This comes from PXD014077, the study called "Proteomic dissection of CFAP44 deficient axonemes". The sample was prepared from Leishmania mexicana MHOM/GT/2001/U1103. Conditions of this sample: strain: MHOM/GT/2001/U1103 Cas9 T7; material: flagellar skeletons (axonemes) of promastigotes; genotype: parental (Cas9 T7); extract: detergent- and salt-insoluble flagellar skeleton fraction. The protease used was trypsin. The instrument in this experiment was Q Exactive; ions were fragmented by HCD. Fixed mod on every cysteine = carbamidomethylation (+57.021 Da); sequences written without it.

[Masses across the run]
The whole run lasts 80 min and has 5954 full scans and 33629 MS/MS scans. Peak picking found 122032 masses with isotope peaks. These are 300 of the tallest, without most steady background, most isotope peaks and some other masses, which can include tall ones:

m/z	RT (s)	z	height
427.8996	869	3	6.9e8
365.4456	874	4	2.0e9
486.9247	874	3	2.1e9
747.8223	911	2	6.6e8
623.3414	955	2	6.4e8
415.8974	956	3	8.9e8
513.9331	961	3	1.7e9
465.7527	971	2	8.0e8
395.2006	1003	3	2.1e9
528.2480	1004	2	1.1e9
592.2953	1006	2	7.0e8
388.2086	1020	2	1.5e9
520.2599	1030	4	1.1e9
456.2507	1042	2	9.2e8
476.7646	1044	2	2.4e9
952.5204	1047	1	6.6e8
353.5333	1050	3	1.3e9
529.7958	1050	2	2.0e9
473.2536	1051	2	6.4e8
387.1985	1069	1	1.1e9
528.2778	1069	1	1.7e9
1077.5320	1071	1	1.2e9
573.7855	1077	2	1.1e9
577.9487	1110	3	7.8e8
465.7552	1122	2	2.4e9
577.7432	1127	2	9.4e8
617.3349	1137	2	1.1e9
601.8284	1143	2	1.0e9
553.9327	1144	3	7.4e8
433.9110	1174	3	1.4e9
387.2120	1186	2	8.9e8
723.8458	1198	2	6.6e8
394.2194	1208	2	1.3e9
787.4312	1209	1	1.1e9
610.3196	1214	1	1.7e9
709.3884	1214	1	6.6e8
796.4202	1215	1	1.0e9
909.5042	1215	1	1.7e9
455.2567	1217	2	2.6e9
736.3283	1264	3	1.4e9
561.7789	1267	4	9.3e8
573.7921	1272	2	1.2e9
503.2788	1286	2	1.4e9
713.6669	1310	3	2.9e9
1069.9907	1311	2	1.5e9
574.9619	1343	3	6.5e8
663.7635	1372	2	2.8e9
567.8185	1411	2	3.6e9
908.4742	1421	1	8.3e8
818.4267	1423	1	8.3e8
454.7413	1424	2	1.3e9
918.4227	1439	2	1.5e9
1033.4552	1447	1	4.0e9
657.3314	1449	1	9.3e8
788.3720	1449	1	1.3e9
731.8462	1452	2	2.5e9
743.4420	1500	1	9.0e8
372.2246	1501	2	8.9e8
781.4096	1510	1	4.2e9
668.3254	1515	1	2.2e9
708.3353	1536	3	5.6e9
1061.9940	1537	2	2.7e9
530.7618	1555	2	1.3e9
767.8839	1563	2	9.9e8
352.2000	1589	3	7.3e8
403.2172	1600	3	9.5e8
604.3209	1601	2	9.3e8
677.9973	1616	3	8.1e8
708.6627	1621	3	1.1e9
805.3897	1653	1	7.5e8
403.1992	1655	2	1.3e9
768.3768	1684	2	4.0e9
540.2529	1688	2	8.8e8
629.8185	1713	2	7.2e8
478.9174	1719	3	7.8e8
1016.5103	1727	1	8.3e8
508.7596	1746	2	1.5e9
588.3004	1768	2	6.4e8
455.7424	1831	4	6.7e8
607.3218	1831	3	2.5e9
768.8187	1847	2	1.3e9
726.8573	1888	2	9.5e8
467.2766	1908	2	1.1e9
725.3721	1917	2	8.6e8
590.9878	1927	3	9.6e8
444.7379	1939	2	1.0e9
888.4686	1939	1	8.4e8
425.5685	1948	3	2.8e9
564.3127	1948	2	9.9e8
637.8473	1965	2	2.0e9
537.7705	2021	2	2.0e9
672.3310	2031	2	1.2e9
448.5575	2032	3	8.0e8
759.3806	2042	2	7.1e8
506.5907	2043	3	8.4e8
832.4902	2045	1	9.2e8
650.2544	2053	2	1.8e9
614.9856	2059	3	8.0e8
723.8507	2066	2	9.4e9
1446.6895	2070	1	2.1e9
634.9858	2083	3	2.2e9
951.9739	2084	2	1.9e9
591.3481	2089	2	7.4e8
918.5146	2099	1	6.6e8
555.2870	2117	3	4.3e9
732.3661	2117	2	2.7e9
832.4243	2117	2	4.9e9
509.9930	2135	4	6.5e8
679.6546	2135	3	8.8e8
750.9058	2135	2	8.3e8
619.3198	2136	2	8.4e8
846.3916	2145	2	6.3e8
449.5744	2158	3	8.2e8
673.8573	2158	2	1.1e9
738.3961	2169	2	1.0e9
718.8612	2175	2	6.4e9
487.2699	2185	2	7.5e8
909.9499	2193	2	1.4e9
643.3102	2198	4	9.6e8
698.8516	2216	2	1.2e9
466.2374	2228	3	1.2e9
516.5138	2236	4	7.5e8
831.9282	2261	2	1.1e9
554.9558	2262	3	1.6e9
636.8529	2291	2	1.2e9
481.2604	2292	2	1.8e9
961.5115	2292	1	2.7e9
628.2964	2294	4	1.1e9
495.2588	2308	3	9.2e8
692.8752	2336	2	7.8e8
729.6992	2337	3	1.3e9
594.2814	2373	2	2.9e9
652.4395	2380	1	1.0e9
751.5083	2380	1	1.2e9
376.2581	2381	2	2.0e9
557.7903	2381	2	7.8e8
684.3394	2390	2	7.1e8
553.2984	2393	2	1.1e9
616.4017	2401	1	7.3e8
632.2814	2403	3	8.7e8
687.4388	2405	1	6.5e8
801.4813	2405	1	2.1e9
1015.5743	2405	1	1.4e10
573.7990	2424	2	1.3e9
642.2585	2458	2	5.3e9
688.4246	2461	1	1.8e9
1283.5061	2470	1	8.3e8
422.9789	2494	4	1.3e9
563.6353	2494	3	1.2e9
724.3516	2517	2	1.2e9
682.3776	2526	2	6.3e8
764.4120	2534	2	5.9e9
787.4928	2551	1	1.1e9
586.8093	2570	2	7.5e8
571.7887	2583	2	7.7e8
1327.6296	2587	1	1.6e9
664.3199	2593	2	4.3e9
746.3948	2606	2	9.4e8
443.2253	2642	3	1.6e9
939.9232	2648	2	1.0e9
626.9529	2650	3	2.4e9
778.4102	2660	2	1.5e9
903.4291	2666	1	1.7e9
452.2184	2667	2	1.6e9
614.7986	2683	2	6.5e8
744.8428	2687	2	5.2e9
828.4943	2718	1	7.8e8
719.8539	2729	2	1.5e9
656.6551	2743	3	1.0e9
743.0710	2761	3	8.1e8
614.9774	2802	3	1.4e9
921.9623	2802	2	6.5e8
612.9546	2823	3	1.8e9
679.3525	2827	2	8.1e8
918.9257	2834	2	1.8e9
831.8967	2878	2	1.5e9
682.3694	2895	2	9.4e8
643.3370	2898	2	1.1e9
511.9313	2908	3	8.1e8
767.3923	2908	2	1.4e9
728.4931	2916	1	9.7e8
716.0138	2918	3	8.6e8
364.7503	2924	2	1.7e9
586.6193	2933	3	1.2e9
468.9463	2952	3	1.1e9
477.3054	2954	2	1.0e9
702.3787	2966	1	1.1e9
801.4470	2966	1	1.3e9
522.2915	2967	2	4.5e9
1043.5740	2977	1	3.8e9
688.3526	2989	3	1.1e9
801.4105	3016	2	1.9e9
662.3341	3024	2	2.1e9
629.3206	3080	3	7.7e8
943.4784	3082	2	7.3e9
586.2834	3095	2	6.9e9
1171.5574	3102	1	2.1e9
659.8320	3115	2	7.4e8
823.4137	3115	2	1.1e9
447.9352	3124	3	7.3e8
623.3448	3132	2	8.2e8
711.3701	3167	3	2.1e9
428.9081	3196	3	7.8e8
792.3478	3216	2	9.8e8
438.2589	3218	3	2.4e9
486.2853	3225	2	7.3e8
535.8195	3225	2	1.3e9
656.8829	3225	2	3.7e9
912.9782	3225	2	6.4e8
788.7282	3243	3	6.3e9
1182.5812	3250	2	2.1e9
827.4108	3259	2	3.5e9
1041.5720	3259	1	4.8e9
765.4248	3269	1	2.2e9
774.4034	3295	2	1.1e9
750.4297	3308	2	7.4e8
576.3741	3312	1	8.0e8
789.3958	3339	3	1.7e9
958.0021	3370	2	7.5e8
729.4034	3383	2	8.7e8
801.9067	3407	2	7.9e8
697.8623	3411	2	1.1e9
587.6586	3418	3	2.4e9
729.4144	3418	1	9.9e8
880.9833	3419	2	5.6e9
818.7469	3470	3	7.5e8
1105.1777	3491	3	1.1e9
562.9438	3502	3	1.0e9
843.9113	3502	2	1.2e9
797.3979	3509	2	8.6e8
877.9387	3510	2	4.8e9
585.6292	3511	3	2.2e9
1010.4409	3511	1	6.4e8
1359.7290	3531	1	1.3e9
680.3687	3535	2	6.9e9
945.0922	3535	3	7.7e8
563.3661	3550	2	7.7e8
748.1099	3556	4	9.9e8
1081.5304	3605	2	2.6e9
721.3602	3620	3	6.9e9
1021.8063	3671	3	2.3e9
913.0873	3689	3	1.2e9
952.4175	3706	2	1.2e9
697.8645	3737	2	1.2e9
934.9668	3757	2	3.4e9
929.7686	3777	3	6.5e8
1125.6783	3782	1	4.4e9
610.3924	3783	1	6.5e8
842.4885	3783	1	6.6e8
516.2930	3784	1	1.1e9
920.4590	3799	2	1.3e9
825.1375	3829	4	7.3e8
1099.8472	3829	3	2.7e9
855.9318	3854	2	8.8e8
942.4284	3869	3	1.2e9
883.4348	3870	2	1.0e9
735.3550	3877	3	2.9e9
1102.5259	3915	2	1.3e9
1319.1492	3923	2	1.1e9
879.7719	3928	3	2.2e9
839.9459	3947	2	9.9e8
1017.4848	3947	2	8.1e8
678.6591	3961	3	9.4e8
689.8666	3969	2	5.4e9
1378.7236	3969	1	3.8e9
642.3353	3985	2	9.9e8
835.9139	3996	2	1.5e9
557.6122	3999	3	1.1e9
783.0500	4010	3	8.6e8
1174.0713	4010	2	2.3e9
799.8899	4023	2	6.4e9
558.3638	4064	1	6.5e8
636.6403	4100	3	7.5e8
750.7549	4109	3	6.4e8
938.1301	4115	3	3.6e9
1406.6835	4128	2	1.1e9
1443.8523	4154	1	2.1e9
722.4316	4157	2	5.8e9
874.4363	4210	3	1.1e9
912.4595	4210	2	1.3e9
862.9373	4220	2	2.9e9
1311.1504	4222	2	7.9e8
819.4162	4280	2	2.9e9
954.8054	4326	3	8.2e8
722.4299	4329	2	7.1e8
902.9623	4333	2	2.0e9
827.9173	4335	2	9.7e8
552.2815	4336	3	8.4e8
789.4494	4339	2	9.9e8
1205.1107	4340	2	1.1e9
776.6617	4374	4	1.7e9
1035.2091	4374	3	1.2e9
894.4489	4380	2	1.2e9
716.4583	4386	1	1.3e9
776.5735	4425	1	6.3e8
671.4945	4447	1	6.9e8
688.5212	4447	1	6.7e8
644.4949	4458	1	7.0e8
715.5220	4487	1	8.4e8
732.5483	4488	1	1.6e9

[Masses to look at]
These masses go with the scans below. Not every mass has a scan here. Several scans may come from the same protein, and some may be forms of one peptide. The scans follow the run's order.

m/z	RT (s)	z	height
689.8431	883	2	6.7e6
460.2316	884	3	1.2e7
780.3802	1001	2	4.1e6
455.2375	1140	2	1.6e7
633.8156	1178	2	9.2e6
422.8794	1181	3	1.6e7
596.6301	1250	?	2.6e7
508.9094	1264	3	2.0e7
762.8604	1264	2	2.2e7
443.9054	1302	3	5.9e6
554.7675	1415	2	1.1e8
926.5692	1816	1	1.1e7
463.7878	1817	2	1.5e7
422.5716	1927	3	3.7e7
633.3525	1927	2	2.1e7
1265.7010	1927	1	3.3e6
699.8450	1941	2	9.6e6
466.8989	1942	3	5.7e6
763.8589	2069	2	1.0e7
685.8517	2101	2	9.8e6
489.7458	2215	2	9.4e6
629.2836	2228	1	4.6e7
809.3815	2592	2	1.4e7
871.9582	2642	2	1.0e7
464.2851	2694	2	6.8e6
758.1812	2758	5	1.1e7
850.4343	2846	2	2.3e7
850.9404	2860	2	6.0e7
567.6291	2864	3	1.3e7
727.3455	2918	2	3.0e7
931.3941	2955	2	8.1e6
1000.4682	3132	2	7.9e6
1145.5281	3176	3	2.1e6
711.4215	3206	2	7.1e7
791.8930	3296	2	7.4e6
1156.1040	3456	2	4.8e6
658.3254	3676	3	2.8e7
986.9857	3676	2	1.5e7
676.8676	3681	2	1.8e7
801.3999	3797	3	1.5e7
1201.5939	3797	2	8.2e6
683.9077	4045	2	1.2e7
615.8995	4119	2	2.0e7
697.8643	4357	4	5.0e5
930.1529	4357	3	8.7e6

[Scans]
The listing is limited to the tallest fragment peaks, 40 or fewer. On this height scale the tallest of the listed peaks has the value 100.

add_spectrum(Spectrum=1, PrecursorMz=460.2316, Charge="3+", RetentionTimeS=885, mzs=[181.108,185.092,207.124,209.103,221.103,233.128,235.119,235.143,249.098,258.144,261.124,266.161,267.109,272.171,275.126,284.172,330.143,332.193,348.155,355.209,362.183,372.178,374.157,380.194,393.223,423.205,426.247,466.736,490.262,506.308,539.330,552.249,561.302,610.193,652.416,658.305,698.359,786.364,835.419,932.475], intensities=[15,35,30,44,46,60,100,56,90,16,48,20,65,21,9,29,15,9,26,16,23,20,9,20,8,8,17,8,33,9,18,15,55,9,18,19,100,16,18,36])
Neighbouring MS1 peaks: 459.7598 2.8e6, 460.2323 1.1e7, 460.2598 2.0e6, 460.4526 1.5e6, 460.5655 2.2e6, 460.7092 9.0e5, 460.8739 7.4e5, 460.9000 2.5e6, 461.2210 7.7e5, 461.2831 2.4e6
Peak labels: b2+ 185.092 | y2-NH3+ 258.144 | b3-H2O+ 330.143 | y3+ 332.193 | b3+ 348.155 | int(PHH) 372.178 | y9++ 466.736 | y5+ 490.262 | y6+ 561.302 | y7+ 698.359 | y8+ 835.419 | y9+ 932.475
Potential peptides:
- SPYVPHHASAGQK (firm)

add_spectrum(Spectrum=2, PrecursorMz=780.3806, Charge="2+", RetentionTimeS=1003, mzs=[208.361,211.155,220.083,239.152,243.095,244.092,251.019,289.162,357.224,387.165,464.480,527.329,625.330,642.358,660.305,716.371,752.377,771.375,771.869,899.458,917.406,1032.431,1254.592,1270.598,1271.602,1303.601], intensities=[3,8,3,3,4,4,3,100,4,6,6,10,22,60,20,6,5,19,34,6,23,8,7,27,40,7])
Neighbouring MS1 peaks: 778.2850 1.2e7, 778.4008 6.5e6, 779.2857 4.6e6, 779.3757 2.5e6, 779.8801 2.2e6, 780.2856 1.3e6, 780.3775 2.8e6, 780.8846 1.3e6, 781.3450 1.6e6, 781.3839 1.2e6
Peak labels: b2-NH3+ 239.152 | int(DQ) 244.092 | y3+ 289.162 | b3+ 357.224 | y4-NH3+ 387.165 | b5+ 527.329 | b6-NH3+ 625.330 | b6+ 642.358 | y8+ 660.305 | parent-NH3++ 771.375 | b8+ 899.458 | y10+ 917.406 | y11+ 1032.431 | b13+ 1270.598 | b13+ isotope 1271.602
Potential peptides:
- RVTAVDQEGGAADGGR isolated at M+1 (good)

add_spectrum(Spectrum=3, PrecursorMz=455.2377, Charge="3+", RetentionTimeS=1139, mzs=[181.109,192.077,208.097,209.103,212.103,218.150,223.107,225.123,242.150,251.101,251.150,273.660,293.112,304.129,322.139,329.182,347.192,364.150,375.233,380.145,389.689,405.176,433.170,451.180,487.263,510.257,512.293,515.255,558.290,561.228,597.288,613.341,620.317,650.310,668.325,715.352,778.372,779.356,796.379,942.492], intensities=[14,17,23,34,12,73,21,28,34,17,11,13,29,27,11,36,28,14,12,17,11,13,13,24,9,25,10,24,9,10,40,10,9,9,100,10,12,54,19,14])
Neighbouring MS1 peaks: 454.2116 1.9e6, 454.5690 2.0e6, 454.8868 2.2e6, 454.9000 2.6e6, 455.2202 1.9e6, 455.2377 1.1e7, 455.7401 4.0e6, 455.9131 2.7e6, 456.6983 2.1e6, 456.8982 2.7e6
Peak labels: a2+ 181.109 | b2+ 209.103 | y3+ 375.233 | y4+ 512.293 | y5+ 613.341 | y8+ 942.492
Potential peptides:
- AHPNSELTHSLR isolated at M+2 (good)

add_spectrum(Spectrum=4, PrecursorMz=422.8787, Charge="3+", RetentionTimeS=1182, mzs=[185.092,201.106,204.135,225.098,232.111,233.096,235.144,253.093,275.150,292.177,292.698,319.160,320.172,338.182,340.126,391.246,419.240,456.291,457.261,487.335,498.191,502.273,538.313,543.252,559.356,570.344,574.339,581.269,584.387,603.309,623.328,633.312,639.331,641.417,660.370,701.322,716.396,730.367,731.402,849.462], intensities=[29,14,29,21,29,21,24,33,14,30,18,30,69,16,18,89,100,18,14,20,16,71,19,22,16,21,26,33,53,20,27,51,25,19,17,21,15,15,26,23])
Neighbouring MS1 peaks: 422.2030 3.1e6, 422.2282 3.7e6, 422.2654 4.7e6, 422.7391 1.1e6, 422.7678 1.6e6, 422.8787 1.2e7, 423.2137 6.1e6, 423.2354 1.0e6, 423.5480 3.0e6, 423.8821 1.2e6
Peak labels: y2+ 204.135 | a2+ 292.177 | y3+ 319.160 | b2+ 320.172 | int(SHD) 340.126 | a3+ 391.246 | b3+ 419.240 | y5+ 543.252 | b5+ 623.328 | y7+ 701.322
Potential peptides:
- RYVFGTSHDGK (firm)

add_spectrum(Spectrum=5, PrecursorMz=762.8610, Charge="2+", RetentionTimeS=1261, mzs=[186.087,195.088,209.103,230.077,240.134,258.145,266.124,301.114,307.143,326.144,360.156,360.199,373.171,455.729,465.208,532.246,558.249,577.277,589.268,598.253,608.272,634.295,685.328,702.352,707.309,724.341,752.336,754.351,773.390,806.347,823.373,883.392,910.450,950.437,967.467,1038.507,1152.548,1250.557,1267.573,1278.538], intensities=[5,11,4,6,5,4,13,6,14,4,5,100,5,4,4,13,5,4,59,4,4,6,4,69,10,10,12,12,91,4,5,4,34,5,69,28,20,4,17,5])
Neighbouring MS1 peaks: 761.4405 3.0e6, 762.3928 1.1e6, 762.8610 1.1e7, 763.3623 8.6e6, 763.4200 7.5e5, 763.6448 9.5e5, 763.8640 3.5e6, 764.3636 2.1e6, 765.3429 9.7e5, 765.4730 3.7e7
Peak labels: int(NA) 186.087 | int(GH) 195.088 | int(HA) 209.103 | int(DN) 230.077 | b3-H2O+ 240.134 | b3+ 258.145 | int(AGH) 266.124 | int(DNA) 301.114 | y3+ 360.199 | b4+ 373.171 | y9++ 455.729 | y5+ 532.246 | b6+ 558.249 | y6+ 589.268 | b7-NH3+ 598.253 | y13++ 634.295 | y7-NH3+ 685.328 | y7+ 702.352 | a8+ 724.341 | b8+ 752.336 | parent-NH3++ 754.351 | y8+ 773.390 | b9-NH3+ 806.347 | b9+ 823.373 | y9+ 910.450 | y10-NH3+ 950.437 | y10+ 967.467 | y11+ 1038.507 | y12+ 1152.548 | y13-NH3+ 1250.557 | y13+ 1267.573
Potential peptides:
- GSIDNAGHALGGDGQR (firm)

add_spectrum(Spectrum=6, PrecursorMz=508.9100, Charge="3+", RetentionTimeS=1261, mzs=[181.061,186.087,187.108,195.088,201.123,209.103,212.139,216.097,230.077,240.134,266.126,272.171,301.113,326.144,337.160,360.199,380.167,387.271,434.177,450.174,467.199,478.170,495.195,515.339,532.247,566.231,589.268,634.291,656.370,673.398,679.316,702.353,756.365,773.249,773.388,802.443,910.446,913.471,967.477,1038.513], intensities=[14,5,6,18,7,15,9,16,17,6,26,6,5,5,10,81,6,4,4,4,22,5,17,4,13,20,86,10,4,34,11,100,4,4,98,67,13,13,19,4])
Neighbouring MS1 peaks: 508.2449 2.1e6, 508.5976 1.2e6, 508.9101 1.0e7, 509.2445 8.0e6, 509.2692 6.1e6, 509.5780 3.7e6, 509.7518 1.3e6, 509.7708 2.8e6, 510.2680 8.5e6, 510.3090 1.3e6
The same neutral mass as scan 5, in a different charge state and at about the same time. Recurring here: that scan's y5+, y6+, y7+, y8+, y9+, y10+, y11+ and y13++.
Peak labels: int(NA) 186.087 | int(GH) 195.088 | int(SI) 201.123 | int(HA) 209.103 | int(DN) 230.077 | b3-H2O+ 240.134 | int(AGH) 266.126 | int(DNA) 301.113 | int(AGHA) 337.160 | y3+ 360.199 | int(NAGH) 380.167 | y5+ 532.247 | y6+ 589.268 | y13++ 634.291 | y7+ 702.353 | y8-NH3+ 756.365 | y8+ 773.388 | y9+ 910.446 | y10+ 967.477 | y11+ 1038.513
Potential peptides:
- GSIDNAGHALGGDGQR (firm)

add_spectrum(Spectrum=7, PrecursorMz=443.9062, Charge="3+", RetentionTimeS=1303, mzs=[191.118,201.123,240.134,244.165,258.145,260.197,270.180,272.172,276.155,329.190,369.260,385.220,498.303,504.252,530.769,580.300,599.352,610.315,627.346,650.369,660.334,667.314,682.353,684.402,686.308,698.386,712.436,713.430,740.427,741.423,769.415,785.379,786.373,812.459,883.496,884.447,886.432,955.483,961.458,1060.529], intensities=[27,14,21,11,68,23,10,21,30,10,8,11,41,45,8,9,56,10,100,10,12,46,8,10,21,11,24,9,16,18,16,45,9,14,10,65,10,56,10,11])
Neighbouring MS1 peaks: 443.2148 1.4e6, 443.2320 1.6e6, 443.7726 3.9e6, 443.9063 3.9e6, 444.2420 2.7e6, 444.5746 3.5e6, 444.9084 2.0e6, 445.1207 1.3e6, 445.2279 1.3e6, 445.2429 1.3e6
Peak labels: y2-H2O+ 258.145 | b3+ 270.180 | y2+ 276.155 | y9++ 530.769 | y10++ 580.300 | y8+ 961.458 | y9+ 1060.529
Potential peptides:
- VAVVVRDEADEK (good)

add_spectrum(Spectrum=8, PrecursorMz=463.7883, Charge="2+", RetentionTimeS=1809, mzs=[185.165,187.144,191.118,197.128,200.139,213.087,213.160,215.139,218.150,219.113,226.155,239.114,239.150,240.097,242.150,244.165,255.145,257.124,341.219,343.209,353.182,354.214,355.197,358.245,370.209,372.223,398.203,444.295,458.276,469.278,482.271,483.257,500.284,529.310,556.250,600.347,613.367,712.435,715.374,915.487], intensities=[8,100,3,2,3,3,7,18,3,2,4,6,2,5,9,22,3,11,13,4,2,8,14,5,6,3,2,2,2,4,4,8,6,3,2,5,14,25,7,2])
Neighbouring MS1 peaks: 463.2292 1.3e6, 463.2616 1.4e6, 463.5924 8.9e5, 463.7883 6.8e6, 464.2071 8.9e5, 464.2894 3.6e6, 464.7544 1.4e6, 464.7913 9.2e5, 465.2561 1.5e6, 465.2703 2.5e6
Peak labels: int(IV-CO) 185.165 | a2+ 187.144 | b2-H2O+ 197.128 | int(IV) 213.160 | b2+ 215.139 | y2-H2O+ 226.155 | int(LQ) 242.150 | y2+ 244.165 | int(QQ) 257.124 | int(VLQ) 341.219 | y3-H2O+ 354.214 | y3-NH3+ 355.197 | int(LQQ) 370.209 | y3+ 372.223 | int(VLQQ) 469.278 | y4-H2O+ 482.271 | y4-NH3+ 483.257 | y4+ 500.284 | y5+ 613.367 | y6+ 712.435
Potential peptides:
- TIVLQQPK (firm)

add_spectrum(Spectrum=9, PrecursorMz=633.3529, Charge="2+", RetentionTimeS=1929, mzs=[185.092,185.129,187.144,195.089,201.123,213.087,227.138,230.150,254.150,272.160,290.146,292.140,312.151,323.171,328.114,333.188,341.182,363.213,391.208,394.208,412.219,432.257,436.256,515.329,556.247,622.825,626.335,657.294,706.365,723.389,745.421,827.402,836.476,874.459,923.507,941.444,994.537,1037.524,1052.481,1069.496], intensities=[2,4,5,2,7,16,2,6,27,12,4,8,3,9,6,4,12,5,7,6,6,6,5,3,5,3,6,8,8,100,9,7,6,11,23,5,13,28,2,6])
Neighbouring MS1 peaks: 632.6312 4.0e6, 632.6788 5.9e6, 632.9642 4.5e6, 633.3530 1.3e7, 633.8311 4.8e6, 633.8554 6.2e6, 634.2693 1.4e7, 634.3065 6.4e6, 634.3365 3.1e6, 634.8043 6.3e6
Peak labels: int(LA) 185.129 | int(GH) 195.089 | int(SL) 201.123 | b3-H2O+ 254.150 | b3+ 272.160 | int(PGH) 292.140 | y3+ 333.188 | int(PGHV) 391.208 | b5-H2O+ 412.219 | y4+ 432.257 | y6+ 626.335 | y7-NH3+ 706.365 | y7+ 723.389 | y8+ 836.476 | y9+ 923.507 | y10+ 994.537
Potential peptides:
- ASLASIPGHVSAR (firm)

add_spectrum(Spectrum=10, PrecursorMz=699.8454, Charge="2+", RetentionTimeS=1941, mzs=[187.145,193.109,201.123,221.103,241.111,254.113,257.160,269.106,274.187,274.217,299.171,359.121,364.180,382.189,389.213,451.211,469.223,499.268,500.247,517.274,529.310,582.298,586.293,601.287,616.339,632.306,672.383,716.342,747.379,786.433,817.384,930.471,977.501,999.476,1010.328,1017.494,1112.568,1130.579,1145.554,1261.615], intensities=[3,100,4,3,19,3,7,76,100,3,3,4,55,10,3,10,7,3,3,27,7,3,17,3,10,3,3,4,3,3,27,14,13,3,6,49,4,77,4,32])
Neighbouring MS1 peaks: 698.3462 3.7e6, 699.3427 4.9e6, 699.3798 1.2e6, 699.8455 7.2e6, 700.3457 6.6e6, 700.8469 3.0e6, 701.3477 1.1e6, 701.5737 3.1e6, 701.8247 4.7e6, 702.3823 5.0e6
Peak labels: int(LS) 201.123 | a2+ 241.111 | y2-NH3+ 257.160 | b2+ 269.106 | y2+ 274.187 | int(LGQ) 299.171 | int(DQD) 359.121 | b3-H2O+ 364.180 | b3+ 382.189 | y3+ 389.213 | b4-H2O+ 451.211 | b4+ 469.223 | y4-H2O+ 499.268 | y4-NH3+ 500.247 | y4+ 517.274 | b5+ 582.298 | y5+ 632.306 | y7+ 817.384 | y8+ 930.471 | y9-H2O+ 999.476 | y9+ 1017.494 | y10-H2O+ 1112.568 | y10+ 1130.579 | y11+ 1261.615
Potential peptides:
- HMLSLGQDQDVR (firm)

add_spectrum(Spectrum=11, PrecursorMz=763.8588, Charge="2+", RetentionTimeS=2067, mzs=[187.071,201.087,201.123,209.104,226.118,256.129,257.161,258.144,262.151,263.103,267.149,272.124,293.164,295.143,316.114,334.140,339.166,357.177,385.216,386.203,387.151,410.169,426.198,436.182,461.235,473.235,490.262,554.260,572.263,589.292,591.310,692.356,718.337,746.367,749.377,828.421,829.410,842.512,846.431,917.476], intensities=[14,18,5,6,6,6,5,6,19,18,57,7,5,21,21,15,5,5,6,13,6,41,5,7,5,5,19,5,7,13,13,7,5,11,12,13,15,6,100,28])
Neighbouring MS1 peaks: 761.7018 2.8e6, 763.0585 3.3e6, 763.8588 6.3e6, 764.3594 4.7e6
Peak labels: int(DA) 187.071 | int(AE) 201.087 | int(APG) 226.118 | int(PGT) 256.129 | y2-H2O+ 257.161 | y2-NH3+ 258.144 | int(FD) 263.103 | a2+ 267.149 | int(AEA) 272.124 | b2+ 295.143 | int(DAE) 316.114 | int(FDA) 334.140 | int(PGTT) 357.177 | y3-H2O+ 385.216 | y3-NH3+ 386.203 | int(DAEA) 387.151 | b3+ 410.169 | y4-NH3+ 473.235 | y4+ 490.262 | int(PGTTSQ) 572.263 | y5+ 591.310 | y6+ 692.356 | y7+ 749.377 | y8-H2O+ 828.421 | y8-NH3+ 829.410 | y8+ 846.431 | y9+ 917.476
Potential peptides:
- FFDAEAPGTTSQQK (firm)

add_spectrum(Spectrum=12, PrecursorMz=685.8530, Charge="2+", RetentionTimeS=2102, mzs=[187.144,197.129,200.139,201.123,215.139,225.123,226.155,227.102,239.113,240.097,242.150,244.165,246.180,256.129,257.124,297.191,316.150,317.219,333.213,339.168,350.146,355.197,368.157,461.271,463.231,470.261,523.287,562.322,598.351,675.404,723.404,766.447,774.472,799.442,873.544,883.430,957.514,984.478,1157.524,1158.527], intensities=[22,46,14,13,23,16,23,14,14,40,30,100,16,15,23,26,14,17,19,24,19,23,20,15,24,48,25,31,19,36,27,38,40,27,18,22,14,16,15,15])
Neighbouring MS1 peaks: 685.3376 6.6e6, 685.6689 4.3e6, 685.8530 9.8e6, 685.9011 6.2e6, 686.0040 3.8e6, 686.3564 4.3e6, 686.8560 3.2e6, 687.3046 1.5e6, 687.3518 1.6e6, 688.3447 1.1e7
Peak labels: a2+ 187.144 | b2-H2O+ 197.129 | b2+ 215.139 | y2+ 246.180 | y3+ 317.219 | b5-H2O+ 470.261 | y7+ 723.404 | y8+ 883.430 | y9+ 984.478
Potential peptides:
- LTATTCGYSVAVK (firm)
Probably mixed in: IQQQVVLTQSVK (2+, m/z 685.90): b2+ 242.150 | y3+ 333.213 | y4+ 461.271 | y5+ 562.322 | y6+ 675.404 | y7+ 774.472 | y8+ 873.544

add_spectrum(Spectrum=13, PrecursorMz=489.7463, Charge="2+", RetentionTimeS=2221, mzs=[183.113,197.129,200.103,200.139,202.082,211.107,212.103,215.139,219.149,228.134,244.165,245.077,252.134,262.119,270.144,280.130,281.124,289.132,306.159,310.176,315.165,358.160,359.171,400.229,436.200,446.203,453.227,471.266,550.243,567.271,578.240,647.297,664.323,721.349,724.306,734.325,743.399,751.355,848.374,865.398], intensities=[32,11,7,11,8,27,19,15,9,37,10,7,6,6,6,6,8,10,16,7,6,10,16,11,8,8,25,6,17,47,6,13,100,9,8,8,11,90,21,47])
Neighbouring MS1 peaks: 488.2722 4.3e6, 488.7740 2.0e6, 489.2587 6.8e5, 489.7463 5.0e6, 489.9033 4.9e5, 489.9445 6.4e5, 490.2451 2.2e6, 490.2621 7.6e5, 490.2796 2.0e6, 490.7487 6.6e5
Peak labels: a2+ 200.139 | int(NS) 202.082 | b2-NH3+ 211.107 | int(PN) 212.103 | b2+ 228.134 | int(NF) 262.119 | y2-NH3+ 289.132 | y2+ 306.159 | b3+ 315.165 | int(PNF) 359.171 | y3-NH3+ 436.200 | int(SPNF) 446.203 | y3+ 453.227 | y4-NH3+ 550.243 | y4+ 567.271 | y5-NH3+ 647.297 | y5+ 664.323 | y6-NH3+ 734.325 | y6+ 751.355 | y7-NH3+ 848.374 | y7+ 865.398
Potential peptides:
- LNSPNFMR (firm)

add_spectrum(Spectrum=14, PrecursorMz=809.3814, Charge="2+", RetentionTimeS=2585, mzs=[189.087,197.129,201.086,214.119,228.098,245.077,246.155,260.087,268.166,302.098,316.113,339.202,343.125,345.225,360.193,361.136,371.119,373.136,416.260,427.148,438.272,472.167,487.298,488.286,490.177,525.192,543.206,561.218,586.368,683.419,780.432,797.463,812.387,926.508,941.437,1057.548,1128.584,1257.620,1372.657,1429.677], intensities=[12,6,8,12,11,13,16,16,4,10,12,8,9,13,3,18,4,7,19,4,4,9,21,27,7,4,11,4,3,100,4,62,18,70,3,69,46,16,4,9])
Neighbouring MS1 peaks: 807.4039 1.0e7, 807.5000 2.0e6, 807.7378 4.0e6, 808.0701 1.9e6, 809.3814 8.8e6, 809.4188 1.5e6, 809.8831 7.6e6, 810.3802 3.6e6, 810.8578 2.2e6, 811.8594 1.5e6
Peak labels: b2+ 189.087 | int(PV) 197.129 | int(EA) 201.086 | b3-H2O+ 228.098 | int(DE) 245.077 | y2+ 246.155 | int(SGD) 260.087 | int(PVA) 268.166 | int(GDE) 302.098 | int(DEA) 316.113 | int(PVAA) 339.202 | b4-H2O+ 343.125 | y3+ 345.225 | b4+ 361.136 | int(GDEA) 373.136 | y4+ 416.260 | int(PVAAV) 438.272 | b5-H2O+ 472.167 | y5+ 487.298 | b5+ 490.177 | b6-H2O+ 543.206 | b6+ 561.218 | y6+ 586.368 | y7+ 683.419 | y8-NH3+ 780.432 | y8+ 797.463 | y9+ 926.508 | y10+ 1057.548 | y11+ 1128.584 | y12+ 1257.620 | y13+ 1372.657 | y14+ 1429.677
Potential peptides:
- TSGDEAMENPVAAVAR (firm)

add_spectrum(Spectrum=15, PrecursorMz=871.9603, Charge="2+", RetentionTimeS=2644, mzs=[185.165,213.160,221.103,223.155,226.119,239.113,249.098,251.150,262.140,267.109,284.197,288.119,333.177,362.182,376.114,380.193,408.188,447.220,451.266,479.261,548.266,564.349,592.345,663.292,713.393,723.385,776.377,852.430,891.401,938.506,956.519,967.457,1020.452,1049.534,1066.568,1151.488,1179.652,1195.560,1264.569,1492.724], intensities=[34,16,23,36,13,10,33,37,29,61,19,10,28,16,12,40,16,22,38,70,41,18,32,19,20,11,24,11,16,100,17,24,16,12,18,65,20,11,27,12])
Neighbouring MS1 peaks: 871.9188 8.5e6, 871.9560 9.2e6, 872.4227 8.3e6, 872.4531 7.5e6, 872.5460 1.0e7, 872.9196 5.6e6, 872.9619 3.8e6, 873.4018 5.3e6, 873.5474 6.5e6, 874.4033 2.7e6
Peak labels: y7+ 713.393 | y9+ 938.506 | y10-NH3+ 1049.534 | y10+ 1066.568 | y11+ 1179.652
Potential peptides:
- YTEGLLQPQPSTGVPR (good)

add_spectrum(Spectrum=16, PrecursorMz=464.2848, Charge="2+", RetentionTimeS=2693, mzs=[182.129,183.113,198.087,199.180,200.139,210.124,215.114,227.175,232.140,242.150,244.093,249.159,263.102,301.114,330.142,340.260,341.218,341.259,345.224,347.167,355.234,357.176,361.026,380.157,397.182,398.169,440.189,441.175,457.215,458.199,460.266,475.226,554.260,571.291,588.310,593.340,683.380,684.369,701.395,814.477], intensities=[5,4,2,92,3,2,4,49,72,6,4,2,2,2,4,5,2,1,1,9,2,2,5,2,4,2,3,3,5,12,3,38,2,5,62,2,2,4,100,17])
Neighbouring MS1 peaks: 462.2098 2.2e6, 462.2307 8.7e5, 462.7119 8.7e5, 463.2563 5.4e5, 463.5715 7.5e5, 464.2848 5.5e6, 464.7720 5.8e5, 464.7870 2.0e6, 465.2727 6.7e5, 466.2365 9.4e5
Peak labels: a2+ 199.180 | y2-NH3+ 215.114 | b2+ 227.175 | y2+ 232.140 | int(IQ) 242.150 | int(QD) 244.093 | int(QDG) 301.114 | y3-NH3+ 330.142 | b3+ 340.260 | y3+ 347.167 | int(LIQ) 355.234 | int(IQD) 357.176 | y4-H2O+ 457.215 | y4-NH3+ 458.199 | y4+ 475.226 | y5+ 588.310 | y6-H2O+ 683.380 | y6-NH3+ 684.369 | y6+ 701.395 | y7+ 814.477
Potential peptides:
- LLLIQDGR (firm)

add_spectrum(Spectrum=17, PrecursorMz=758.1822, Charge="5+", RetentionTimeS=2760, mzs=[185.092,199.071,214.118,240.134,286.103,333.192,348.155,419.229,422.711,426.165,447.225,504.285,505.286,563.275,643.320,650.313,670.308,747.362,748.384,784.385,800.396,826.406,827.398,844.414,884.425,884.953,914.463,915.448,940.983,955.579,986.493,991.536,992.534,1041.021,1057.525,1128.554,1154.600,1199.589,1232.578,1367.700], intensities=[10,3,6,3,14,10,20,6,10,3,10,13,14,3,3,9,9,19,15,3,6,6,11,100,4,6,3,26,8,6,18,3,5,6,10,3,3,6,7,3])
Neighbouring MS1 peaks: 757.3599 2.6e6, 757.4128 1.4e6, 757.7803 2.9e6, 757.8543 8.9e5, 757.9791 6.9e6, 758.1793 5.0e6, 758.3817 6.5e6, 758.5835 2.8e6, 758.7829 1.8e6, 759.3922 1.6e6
Peak labels: b2+ 185.092 | int(AAA) 214.118 | int(PAA) 240.134 | b3+ 348.155 | a4+ 419.229 | y8++ 422.711 | b4+ 447.225 | y5+ 563.275 | y6+ 650.313 | y7+ 747.362 | b16++ 800.396 | y8-H2O+ 826.406 | y8-NH3+ 827.398 | y8+ 844.414 | y9+ 915.448 | b19++ 940.983 | y10+ 986.493 | b21-H2O++ 1041.021 | y11+ 1057.525 | y12+ 1128.554 | y13+ 1199.589 | b12+ 1232.578
Potential peptides:
- SPYVPHHASAGQKPAAPALMSISDTAAAAAAPPSTTADR isolated at M+2 (good)

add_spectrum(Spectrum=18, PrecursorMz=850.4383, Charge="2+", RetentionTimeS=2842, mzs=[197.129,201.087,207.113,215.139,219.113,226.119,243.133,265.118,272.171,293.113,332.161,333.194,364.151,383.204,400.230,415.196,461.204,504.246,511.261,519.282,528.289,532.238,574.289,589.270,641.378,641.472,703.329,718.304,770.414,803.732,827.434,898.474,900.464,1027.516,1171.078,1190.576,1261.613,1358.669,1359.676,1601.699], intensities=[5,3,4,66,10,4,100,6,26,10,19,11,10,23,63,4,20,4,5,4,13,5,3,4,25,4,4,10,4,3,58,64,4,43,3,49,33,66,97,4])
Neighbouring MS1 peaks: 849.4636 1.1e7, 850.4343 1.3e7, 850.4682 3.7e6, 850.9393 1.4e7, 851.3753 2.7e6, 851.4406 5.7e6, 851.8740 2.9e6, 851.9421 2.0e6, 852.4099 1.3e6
Peak labels: int(VP) 197.129 | int(EA) 201.087 | a2+ 215.139 | int(QP) 226.119 | b2+ 243.133 | int(YE-CO) 265.118 | int(YE) 293.113 | int(PAY) 332.161 | int(AYE) 364.151 | y3-NH3+ 383.204 | y3+ 400.230 | int(PAYE) 461.204 | y4-NH3+ 511.261 | y4+ 528.289 | int(PAYEA) 532.238 | y5+ 641.378 | y6+ 770.414 | y7+ 827.434 | y8+ 898.474 | y9+ 1027.516 | y10+ 1190.576 | y11+ 1261.613 | y12+ 1358.669 | y12+ isotope 1359.676
Potential peptides:
- LEVPAYEAGELQPQR (firm)

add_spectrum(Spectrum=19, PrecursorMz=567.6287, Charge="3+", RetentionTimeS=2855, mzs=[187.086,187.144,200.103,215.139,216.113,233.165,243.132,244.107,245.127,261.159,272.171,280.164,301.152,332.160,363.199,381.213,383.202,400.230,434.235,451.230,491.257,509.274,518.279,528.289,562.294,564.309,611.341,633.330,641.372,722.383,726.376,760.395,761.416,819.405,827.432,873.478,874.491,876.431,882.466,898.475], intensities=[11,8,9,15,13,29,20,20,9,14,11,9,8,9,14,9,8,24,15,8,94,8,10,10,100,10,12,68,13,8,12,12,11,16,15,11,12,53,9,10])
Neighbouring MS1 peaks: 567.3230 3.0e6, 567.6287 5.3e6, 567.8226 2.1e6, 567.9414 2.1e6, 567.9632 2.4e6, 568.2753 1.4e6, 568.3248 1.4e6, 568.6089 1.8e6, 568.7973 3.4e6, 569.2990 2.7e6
Peak labels: a2+ 215.139 | b2+ 243.132 | y3-NH3+ 383.202 | y3+ 400.230 | y4+ 528.289 | y5+ 641.372 | y7+ 827.432 | y8+ 898.475
Potential peptides:
- LEVPAYEAGELQPQR isolated at M+1 (good)

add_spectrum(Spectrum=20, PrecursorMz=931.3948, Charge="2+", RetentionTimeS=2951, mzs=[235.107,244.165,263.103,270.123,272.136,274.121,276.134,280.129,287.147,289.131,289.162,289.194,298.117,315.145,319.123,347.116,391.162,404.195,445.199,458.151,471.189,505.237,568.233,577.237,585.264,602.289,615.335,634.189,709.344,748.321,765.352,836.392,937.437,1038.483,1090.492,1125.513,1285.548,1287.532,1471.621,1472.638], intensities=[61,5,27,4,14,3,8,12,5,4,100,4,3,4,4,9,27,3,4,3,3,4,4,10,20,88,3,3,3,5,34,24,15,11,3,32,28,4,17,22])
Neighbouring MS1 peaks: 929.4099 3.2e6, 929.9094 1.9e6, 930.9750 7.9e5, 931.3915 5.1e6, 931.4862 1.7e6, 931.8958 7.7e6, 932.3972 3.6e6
Peak labels: a2+ 235.107 | b2+ 263.103 | y2-NH3+ 272.136 | int(FQ) 276.134 | y2+ 289.162 | int(QW) 315.145 | int(WC-CO) 319.123 | int(WC) 347.116 | b3+ 391.162 | y4+ 505.237 | b4+ 577.237 | y5-NH3+ 585.264 | y5+ 602.289 | y6-NH3+ 748.321 | y6+ 765.352 | y7+ 836.392 | y8+ 937.437 | y9+ 1038.483 | y10+ 1125.513 | y11+ 1285.548 | y12+ 1471.621
Potential peptides:
- DFQWCSTTAYPTDNR (firm)

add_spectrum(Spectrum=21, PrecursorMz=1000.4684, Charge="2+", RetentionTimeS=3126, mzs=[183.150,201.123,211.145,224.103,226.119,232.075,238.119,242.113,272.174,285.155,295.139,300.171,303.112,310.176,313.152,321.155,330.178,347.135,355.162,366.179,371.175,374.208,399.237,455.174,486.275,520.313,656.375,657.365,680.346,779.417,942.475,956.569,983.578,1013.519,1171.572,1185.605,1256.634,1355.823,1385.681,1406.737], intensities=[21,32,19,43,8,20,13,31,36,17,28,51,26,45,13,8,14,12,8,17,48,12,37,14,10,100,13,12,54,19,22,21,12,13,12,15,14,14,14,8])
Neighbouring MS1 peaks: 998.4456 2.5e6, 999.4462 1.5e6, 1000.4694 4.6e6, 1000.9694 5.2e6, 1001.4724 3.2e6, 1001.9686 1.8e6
Peak labels: int(PL-CO) 183.150 | int(PL) 211.145 | b3-H2O+ 224.103 | int(AC) 232.075 | b3+ 242.113 | a4+ 285.155 | b4-H2O+ 295.139 | int(ACA) 303.112 | y2+ 310.176 | b4+ 313.152 | int(CPL) 371.175 | int(PLY) 374.208 | b5-H2O+ 455.174 | y4+ 520.313 | y5+ 680.346 | y6+ 779.417 | y7+ 942.475 | y8+ 1013.519 | y10+ 1185.605 | y11+ 1256.634 | y12+ 1385.681
Potential peptides:
- GPSACAAEATAAYVCPLYK (firm)

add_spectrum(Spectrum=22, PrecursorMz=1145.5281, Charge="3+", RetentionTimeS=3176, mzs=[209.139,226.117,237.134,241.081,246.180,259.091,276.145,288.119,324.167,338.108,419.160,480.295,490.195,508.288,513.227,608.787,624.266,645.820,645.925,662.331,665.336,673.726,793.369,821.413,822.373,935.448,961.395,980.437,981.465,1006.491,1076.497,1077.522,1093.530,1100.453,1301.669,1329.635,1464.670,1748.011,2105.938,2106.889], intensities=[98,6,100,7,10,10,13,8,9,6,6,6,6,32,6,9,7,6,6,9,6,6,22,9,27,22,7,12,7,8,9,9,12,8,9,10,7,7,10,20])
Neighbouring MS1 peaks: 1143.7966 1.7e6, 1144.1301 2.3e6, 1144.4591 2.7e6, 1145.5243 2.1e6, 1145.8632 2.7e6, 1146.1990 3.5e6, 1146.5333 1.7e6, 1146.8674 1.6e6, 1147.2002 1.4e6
Peak labels: a2+ 209.139 | int(PGA) 226.117 | b2+ 237.134 | int(EE-H2O) 241.081 | y2+ 246.180 | int(EE) 259.091 | int(SAE) 288.119 | b3+ 324.167 | int(AMSE) 419.160 | a5+ 480.295 | b5+ 508.288 | int(PGASAE) 513.227 | b12++ 608.787 | y6+ 662.331 | b13++ 665.336 | y7+ 793.369 | b8+ 821.413 | y9+ 935.448 | y10+ 1006.491 | y11+ 1077.522 | b13+ 1329.635 | y14+ 1464.670 | y21+ 2105.938
Potential peptides:
- HVSLAPTDSNHGLPGASAEEEEEAAAAMSEAEVK (good)

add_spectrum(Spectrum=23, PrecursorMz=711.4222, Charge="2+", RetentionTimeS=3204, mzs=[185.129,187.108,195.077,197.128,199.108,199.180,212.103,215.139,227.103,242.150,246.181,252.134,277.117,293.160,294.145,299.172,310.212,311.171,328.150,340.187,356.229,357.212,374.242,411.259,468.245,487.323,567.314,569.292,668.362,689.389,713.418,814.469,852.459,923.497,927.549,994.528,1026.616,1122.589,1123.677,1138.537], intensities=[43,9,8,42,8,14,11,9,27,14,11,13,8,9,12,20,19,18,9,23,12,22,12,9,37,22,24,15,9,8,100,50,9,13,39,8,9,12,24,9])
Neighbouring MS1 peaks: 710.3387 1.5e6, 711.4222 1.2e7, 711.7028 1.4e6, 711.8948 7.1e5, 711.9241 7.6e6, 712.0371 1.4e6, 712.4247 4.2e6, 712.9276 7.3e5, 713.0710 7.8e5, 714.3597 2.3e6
Peak labels: b2+ 185.129 | int(PV) 197.128 | int(TP) 199.108 | int(NP) 212.103 | int(LT) 215.139 | int(PE) 227.103 | int(LQ) 242.150 | y2+ 246.181 | b3+ 299.172 | int(PVL) 310.212 | int(NPV) 311.171 | int(TPE) 328.150 | int(PEL) 340.187 | y3-H2O+ 356.229 | y6++ 357.212 | y3+ 374.242 | int(PVLT) 411.259 | int(PELQ) 468.245 | y4+ 487.323 | int(PELQV) 567.314 | y6+ 713.418 | y7+ 814.469 | y8+ 927.549 | y9+ 1026.616 | y10+ 1123.677
Potential peptides:
- LANPVLTPELQVK (firm)

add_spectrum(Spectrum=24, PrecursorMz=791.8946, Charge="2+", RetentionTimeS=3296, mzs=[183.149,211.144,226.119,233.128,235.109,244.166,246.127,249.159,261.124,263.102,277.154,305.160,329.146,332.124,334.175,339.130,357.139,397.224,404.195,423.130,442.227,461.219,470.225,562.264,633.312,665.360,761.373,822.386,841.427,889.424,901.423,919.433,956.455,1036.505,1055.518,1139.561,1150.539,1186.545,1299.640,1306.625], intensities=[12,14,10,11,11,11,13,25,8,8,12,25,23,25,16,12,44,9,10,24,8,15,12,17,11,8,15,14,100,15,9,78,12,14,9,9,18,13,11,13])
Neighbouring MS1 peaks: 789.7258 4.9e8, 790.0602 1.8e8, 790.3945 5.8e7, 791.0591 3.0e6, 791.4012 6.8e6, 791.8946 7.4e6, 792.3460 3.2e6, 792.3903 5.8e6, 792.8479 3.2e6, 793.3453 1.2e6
Peak labels: a2+ 249.159 | b2+ 277.154 | b3+ 334.175 | y5+ 633.312 | y6+ 761.373 | y7+ 889.424 | y8+ 1036.505 | y9+ 1150.539 | y11+ 1306.625
Potential peptides:
- LYGVNFQQNWSAR (firm)

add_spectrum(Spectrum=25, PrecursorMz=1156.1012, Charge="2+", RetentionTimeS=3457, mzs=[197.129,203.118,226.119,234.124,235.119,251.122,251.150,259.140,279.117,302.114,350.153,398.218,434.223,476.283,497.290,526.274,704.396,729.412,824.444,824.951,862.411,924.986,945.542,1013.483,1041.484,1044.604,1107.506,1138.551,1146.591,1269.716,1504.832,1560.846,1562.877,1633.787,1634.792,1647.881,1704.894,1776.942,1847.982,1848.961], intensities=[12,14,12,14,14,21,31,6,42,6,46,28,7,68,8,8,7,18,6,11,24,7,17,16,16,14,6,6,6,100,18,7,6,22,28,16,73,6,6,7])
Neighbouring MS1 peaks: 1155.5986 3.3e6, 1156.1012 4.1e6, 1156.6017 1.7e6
Peak labels: int(PQ) 226.119 | int(PH) 235.119 | a2+ 251.122 | y2-NH3+ 259.140 | b2+ 279.117 | b3+ 350.153 | y4+ 476.283 | y6+ 704.396 | y15++ 824.444 | y15++ isotope 824.951 | y8+ 945.542 | a10+ 1013.483 | b10+ 1041.484 | y9+ 1044.604 | parent-H2O++ 1146.591 | y11+ 1269.716 | y14+ 1560.846 | y15+ 1647.881 | y16+ 1776.942 | y17+ 1847.982
Potential peptides:
- FMAIAESGPHPQVQIIDTVTR isolated at M+1 (firm)

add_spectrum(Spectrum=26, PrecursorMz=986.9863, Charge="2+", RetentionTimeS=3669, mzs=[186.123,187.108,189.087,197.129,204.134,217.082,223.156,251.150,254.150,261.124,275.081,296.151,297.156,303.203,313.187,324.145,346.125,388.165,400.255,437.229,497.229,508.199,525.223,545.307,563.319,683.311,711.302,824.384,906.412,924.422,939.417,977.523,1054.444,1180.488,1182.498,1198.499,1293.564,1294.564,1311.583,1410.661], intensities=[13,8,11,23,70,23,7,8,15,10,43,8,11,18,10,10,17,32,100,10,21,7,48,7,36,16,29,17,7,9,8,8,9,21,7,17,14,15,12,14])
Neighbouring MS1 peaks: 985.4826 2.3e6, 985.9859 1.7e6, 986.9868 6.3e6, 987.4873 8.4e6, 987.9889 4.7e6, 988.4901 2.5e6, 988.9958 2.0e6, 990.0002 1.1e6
Peak labels: y2-H2O+ 186.123 | y2-NH3+ 187.108 | int(PV) 197.129 | y2+ 204.134 | int(LH-CO) 223.156 | int(LH) 251.150 | int(PVG) 254.150 | int(YP) 261.124 | b2+ 275.081 | int(HW-CO) 296.151 | y3+ 303.203 | int(HW) 324.145 | b3+ 388.165 | y4+ 400.255 | int(LHW) 437.229 | a4+ 497.229 | b4-NH3+ 508.199 | b4+ 525.223 | y5+ 563.319 | a5+ 683.311 | b5+ 711.302 | b6+ 824.384 | b7+ 939.417 | b8+ 1054.444 | b10-H2O+ 1180.488 | b10+ 1198.499 | b11-H2O+ 1293.564 | b11-NH3+ 1294.564 | b11+ 1311.583 | b12+ 1410.661
Potential peptides:
- NCLHWLDDGSLVYPVGK (firm)

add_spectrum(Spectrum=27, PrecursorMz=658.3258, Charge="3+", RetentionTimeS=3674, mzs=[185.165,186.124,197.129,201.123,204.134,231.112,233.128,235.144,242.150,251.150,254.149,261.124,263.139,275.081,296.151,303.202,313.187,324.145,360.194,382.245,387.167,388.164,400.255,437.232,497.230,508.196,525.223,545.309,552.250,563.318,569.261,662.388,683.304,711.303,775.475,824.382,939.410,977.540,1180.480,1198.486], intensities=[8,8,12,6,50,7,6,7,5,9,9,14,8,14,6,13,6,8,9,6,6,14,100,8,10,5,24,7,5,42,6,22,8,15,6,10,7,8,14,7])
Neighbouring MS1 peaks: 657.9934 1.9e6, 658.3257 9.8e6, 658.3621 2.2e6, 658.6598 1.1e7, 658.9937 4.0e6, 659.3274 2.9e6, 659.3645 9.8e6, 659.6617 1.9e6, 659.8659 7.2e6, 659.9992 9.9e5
The same neutral mass as scan 26, at another charge and at about the same time. Recurring here: scan 26's b5+, b6+, b7+, b10+, y2+, y3+, y4+ and y5+.
Peak labels: y2-H2O+ 186.124 | int(PV) 197.129 | int(SL) 201.123 | y2+ 204.134 | int(YP-CO) 233.128 | int(VY-CO) 235.144 | int(LH) 251.150 | int(PVG) 254.149 | int(YP) 261.124 | int(VY) 263.139 | b2+ 275.081 | int(HW-CO) 296.151 | y3+ 303.202 | int(HW) 324.145 | int(VYP) 360.194 | y4-H2O+ 382.245 | b3+ 388.164 | y4+ 400.255 | int(LHW) 437.232 | a4+ 497.230 | b4-NH3+ 508.196 | b4+ 525.223 | y5+ 563.318 | y6+ 662.388 | a5+ 683.304 | b5+ 711.303 | y7+ 775.475 | b6+ 824.382 | b7+ 939.410 | b10-H2O+ 1180.480 | b10+ 1198.486
Potential peptides:
- NCLHWLDDGSLVYPVGK (firm)

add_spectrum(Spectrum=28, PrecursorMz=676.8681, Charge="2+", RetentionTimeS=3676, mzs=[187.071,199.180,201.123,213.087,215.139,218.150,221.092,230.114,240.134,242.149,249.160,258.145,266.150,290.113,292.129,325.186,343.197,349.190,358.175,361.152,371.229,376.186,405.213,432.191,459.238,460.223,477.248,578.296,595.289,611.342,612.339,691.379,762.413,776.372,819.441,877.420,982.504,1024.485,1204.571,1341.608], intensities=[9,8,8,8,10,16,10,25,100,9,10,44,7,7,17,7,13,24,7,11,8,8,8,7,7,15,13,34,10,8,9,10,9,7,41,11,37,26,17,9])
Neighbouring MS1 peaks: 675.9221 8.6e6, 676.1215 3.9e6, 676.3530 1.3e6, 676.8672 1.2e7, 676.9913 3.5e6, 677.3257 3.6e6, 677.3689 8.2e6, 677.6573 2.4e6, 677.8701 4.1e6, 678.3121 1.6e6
Peak labels: y2-NH3+ 201.123 | int(IT) 215.139 | y2+ 218.150 | int(YG) 221.092 | int(TQ) 230.114 | b3-H2O+ 240.134 | int(GAI) 242.149 | b3+ 258.145 | int(YGA) 292.129 | int(ITQ-H2O) 325.186 | int(ITQ) 343.197 | y3+ 349.190 | int(TQM) 361.152 | b4+ 371.229 | int(LYGA) 405.213 | int(TQMA) 432.191 | y4-H2O+ 459.238 | y4-NH3+ 460.223 | y4+ 477.248 | y5+ 578.296 | y6+ 691.379 | y7+ 762.413 | y8+ 819.441 | y9+ 982.504
Potential peptides:
- GSLLYGAITQMAK (firm)

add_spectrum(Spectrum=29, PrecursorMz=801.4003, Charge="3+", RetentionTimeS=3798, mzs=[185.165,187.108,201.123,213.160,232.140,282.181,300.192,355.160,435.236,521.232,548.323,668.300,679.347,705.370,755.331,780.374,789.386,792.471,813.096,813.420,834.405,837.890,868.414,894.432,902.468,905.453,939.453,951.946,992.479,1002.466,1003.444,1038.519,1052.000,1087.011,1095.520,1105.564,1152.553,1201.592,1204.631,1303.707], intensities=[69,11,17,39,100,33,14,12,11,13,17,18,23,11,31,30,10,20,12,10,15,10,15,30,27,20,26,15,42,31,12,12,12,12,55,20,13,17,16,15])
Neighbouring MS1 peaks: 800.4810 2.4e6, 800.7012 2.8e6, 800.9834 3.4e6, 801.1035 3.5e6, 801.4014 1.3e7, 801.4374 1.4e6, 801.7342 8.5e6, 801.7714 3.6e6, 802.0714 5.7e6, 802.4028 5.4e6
Peak labels: a2+ 185.165 | int(SV) 187.108 | int(LS) 201.123 | b2+ 213.160 | y2+ 232.140 | b3-H2O+ 282.181 | b3+ 300.192 | y5+ 521.232 | y6+ 668.300 | y12++ 679.347 | y7+ 755.331 | y14++ 780.374 | y15++ 837.890 | y8+ 868.414 | y16++ 894.432 | y9+ 939.453 | y17++ 951.946 | y18++ 1002.466 | y10+ 1038.519 | y19++ 1052.000 | y20-NH3++ 1087.011 | y20++ 1095.520 | parent++ 1201.592
Potential peptides:
- VLSVTDLDSDRYVALSFSSDGR (firm)

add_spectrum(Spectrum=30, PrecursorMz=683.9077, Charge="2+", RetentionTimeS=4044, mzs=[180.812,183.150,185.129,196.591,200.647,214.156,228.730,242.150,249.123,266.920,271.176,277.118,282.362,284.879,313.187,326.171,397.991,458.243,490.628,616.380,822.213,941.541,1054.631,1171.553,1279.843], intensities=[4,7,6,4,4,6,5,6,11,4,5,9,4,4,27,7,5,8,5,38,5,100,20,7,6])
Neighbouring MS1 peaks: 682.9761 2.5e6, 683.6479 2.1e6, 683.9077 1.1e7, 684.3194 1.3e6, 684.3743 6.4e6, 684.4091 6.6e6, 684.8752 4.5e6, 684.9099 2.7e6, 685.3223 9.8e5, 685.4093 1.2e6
Peak labels: b2+ 185.129 | int(LQ-CO) 214.156 | int(LQ) 242.150 | y2-NH3+ 271.176 | b3+ 313.187 | int(PID) 326.171 | y5+ 616.380 | y8+ 941.541 | y9+ 1054.631
Potential peptides:
- ALQLPIDSLQLR (good)

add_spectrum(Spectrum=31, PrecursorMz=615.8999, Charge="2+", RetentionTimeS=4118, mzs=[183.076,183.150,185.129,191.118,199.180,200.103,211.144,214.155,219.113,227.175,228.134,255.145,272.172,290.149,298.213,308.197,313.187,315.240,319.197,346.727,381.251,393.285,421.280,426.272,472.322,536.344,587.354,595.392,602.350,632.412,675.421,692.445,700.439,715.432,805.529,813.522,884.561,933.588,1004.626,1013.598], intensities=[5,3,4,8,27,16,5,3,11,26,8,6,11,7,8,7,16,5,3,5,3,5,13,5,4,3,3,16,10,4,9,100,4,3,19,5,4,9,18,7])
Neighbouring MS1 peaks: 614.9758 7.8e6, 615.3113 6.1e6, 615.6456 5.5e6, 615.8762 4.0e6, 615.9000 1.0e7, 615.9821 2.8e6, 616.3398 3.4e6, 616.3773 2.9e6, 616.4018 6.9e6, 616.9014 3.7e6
Peak labels: int(LP-CO) 183.150 | int(LA) 185.129 | a2+ 199.180 | int(AQ) 200.103 | int(LP) 211.144 | b2+ 227.175 | y2-NH3+ 255.145 | y2+ 272.172 | b3+ 298.213 | int(LPP) 308.197 | int(LAQ) 313.187 | y6++ 346.727 | int(LPPL) 421.280 | b4+ 426.272 | y5+ 595.392 | y6-NH3+ 675.421 | y6+ 692.445 | y7+ 805.529 | y8+ 933.588 | y9+ 1004.626
Potential peptides:
- LLAQLPPLLPR (firm)
Probably mixed in: AFALLLPSVTAK (2+, m/z 615.87): b2+ 219.113 | b3+ 290.149 | y3+ 319.197 | y6+ 602.350 | y7+ 715.432 | b10+ 1013.598

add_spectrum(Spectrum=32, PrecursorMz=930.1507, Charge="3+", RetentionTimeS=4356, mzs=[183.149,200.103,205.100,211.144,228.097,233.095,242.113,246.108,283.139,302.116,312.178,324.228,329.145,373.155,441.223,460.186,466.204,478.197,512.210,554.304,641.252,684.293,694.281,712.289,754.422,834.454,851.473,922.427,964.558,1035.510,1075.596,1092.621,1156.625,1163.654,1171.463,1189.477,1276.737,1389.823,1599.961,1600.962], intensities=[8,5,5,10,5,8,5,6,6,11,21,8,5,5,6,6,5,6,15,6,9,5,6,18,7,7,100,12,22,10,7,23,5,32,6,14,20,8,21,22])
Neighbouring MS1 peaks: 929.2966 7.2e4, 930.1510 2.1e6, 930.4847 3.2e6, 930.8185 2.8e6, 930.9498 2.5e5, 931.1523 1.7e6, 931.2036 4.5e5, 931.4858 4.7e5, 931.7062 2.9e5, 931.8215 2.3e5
Peak labels: int(PL-CO) 183.149 | int(AQ) 200.103 | a2+ 205.100 | int(PL) 211.144 | int(SAS-H2O) 228.097 | b2+ 233.095 | int(SPG) 242.113 | int(SAS) 246.108 | int(PGGA) 283.139 | b3-H2O+ 302.116 | y2+ 312.178 | int(PLL) 324.228 | b4-H2O+ 373.155 | y3+ 441.223 | b5-H2O+ 460.186 | b5+ 478.197 | y4+ 554.304 | y6+ 754.422 | y7-NH3+ 834.454 | y7+ 851.473 | y8+ 964.558 | y9-NH3+ 1075.596 | y9+ 1092.621 | y10+ 1163.654 | b14-H2O+ 1171.463 | b14+ 1189.477 | y11+ 1276.737 | y12+ 1389.823 | y14+ 1599.961 | y14+ isotope 1600.962
Potential peptides:
- MTSASPGGAGGDEAPLLLAQLPSLLEHR (good)

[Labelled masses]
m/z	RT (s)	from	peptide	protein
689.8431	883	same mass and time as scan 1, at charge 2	SPYVPHHASAGQK	Uncharacterized protein (E9AZC3)
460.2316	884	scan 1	SPYVPHHASAGQK	Uncharacterized protein (E9AZC3)
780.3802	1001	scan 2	RVTAVDQEGGAADGGR isolated at M+1	Signal recognition particle subunit SRP72 (E9AS31)
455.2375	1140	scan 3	AHPNSELTHSLR isolated at M+2	Signal recognition particle subunit SRP72 (E9AS31)
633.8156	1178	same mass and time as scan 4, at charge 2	RYVFGTSHDGK	Uncharacterized protein (E9AZC3)
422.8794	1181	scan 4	RYVFGTSHDGK	Uncharacterized protein (E9AZC3)
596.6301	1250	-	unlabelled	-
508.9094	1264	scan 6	GSIDNAGHALGGDGQR	Uncharacterized protein (E9AZC3)
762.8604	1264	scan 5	GSIDNAGHALGGDGQR	Uncharacterized protein (E9AZC3)
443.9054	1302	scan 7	VAVVVRDEADEK	Signal recognition particle subunit SRP72 (E9AS31)
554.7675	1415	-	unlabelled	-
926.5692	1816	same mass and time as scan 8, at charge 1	TIVLQQPK	Uncharacterized protein (E9AZC3)
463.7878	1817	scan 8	TIVLQQPK	Uncharacterized protein (E9AZC3)
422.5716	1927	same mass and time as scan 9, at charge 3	ASLASIPGHVSAR	Uncharacterized protein (E9AZC3)
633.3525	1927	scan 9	ASLASIPGHVSAR	Uncharacterized protein (E9AZC3)
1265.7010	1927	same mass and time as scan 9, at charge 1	ASLASIPGHVSAR	Uncharacterized protein (E9AZC3)
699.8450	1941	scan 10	HMLSLGQDQDVR	Dynein heavy chain (E9APV2)
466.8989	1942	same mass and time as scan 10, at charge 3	HMLSLGQDQDVR	Dynein heavy chain (E9APV2)
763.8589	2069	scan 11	FFDAEAPGTTSQQK	Dynein heavy chain (E9APV2)
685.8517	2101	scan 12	LTATTCGYSVAVK	Signal recognition particle subunit SRP72 (E9AS31)
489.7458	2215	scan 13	LNSPNFMR	Dynein heavy chain (E9APV2)
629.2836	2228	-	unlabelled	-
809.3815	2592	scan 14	TSGDEAMENPVAAVAR	Dynein heavy chain (E9APV2)
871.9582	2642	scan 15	YTEGLLQPQPSTGVPR	Uncharacterized protein (E9AZC3)
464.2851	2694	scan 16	LLLIQDGR	Uncharacterized protein (E9AZC3)
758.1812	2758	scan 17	SPYVPHHASAGQKPAAPALMSISDTAAAAAAPPSTTADR isolated at M+2	Uncharacterized protein (E9AZC3)
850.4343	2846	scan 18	LEVPAYEAGELQPQR	Uncharacterized protein (E9AZC3)
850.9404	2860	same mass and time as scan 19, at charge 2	LEVPAYEAGELQPQR isolated at M+1	Uncharacterized protein (E9AZC3)
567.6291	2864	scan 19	LEVPAYEAGELQPQR isolated at M+1	Uncharacterized protein (E9AZC3)
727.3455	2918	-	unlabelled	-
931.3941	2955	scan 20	DFQWCSTTAYPTDNR	Uncharacterized protein (E9AZC3)
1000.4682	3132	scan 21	GPSACAAEATAAYVCPLYK	Dynein heavy chain (E9APV2)
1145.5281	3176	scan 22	HVSLAPTDSNHGLPGASAEEEEEAAAAMSEAEVK	Dynein heavy chain (E9APV2)
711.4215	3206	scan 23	LANPVLTPELQVK	Dynein heavy chain (E9APV2)
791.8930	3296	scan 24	LYGVNFQQNWSAR	Uncharacterized protein (E9AZC3)
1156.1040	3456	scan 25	FMAIAESGPHPQVQIIDTVTR isolated at M+1	Uncharacterized protein (E9AZC3)
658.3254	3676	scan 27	NCLHWLDDGSLVYPVGK	Uncharacterized protein (E9AZC3)
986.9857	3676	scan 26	NCLHWLDDGSLVYPVGK	Uncharacterized protein (E9AZC3)
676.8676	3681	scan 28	GSLLYGAITQMAK	Dynein heavy chain (E9APV2)
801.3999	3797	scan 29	VLSVTDLDSDRYVALSFSSDGR	Uncharacterized protein (E9AZC3)
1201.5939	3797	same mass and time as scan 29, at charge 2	VLSVTDLDSDRYVALSFSSDGR	Uncharacterized protein (E9AZC3)
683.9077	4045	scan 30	ALQLPIDSLQLR	Dynein heavy chain (E9APV2)
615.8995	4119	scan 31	LLAQLPPLLPR	Dynein heavy chain (E9APV2)
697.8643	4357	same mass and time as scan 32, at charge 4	MTSASPGGAGGDEAPLLLAQLPSLLEHR	Uncharacterized protein (E9AZC3)
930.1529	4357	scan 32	MTSASPGGAGGDEAPLLLAQLPSLLEHR	Uncharacterized protein (E9AZC3)

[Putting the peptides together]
- Scans 1, 4, 5, 6, 8, 9, 15, 16, 17, 18, 19, 20, 24, 25, 26, 27, 29 and 32: 15 peptides of Uncharacterized protein (LMXM_27_2170, E9AZC3). These scans cover residues 10-45, 72-92, 97-118, 231-246, 272-279, 375-428, 478-493, 517-529, 541-568, 575-587 and 728-742 of its 1605 residues.
- Scans 2, 3, 7 and 12: 4 peptides of Signal recognition particle subunit SRP72 (LMXM_19_0790, E9AS31). These scans cover residues 168-179, 374-385, 512-524 and 632-647 of its 741 residues.
- Scans 10, 11, 13, 14, 21, 22, 23, 28, 30 and 31: 10 peptides of Dynein heavy chain (LMXM_14_1060, E9APV2). These scans cover residues 3053-3060, 3123-3135, 3248-3260, 3320-3353, 3590-3601, 3822-3835, 3940-3955, 3957-3967, 4111-4122 and 4203-4221 of its 4268 residues.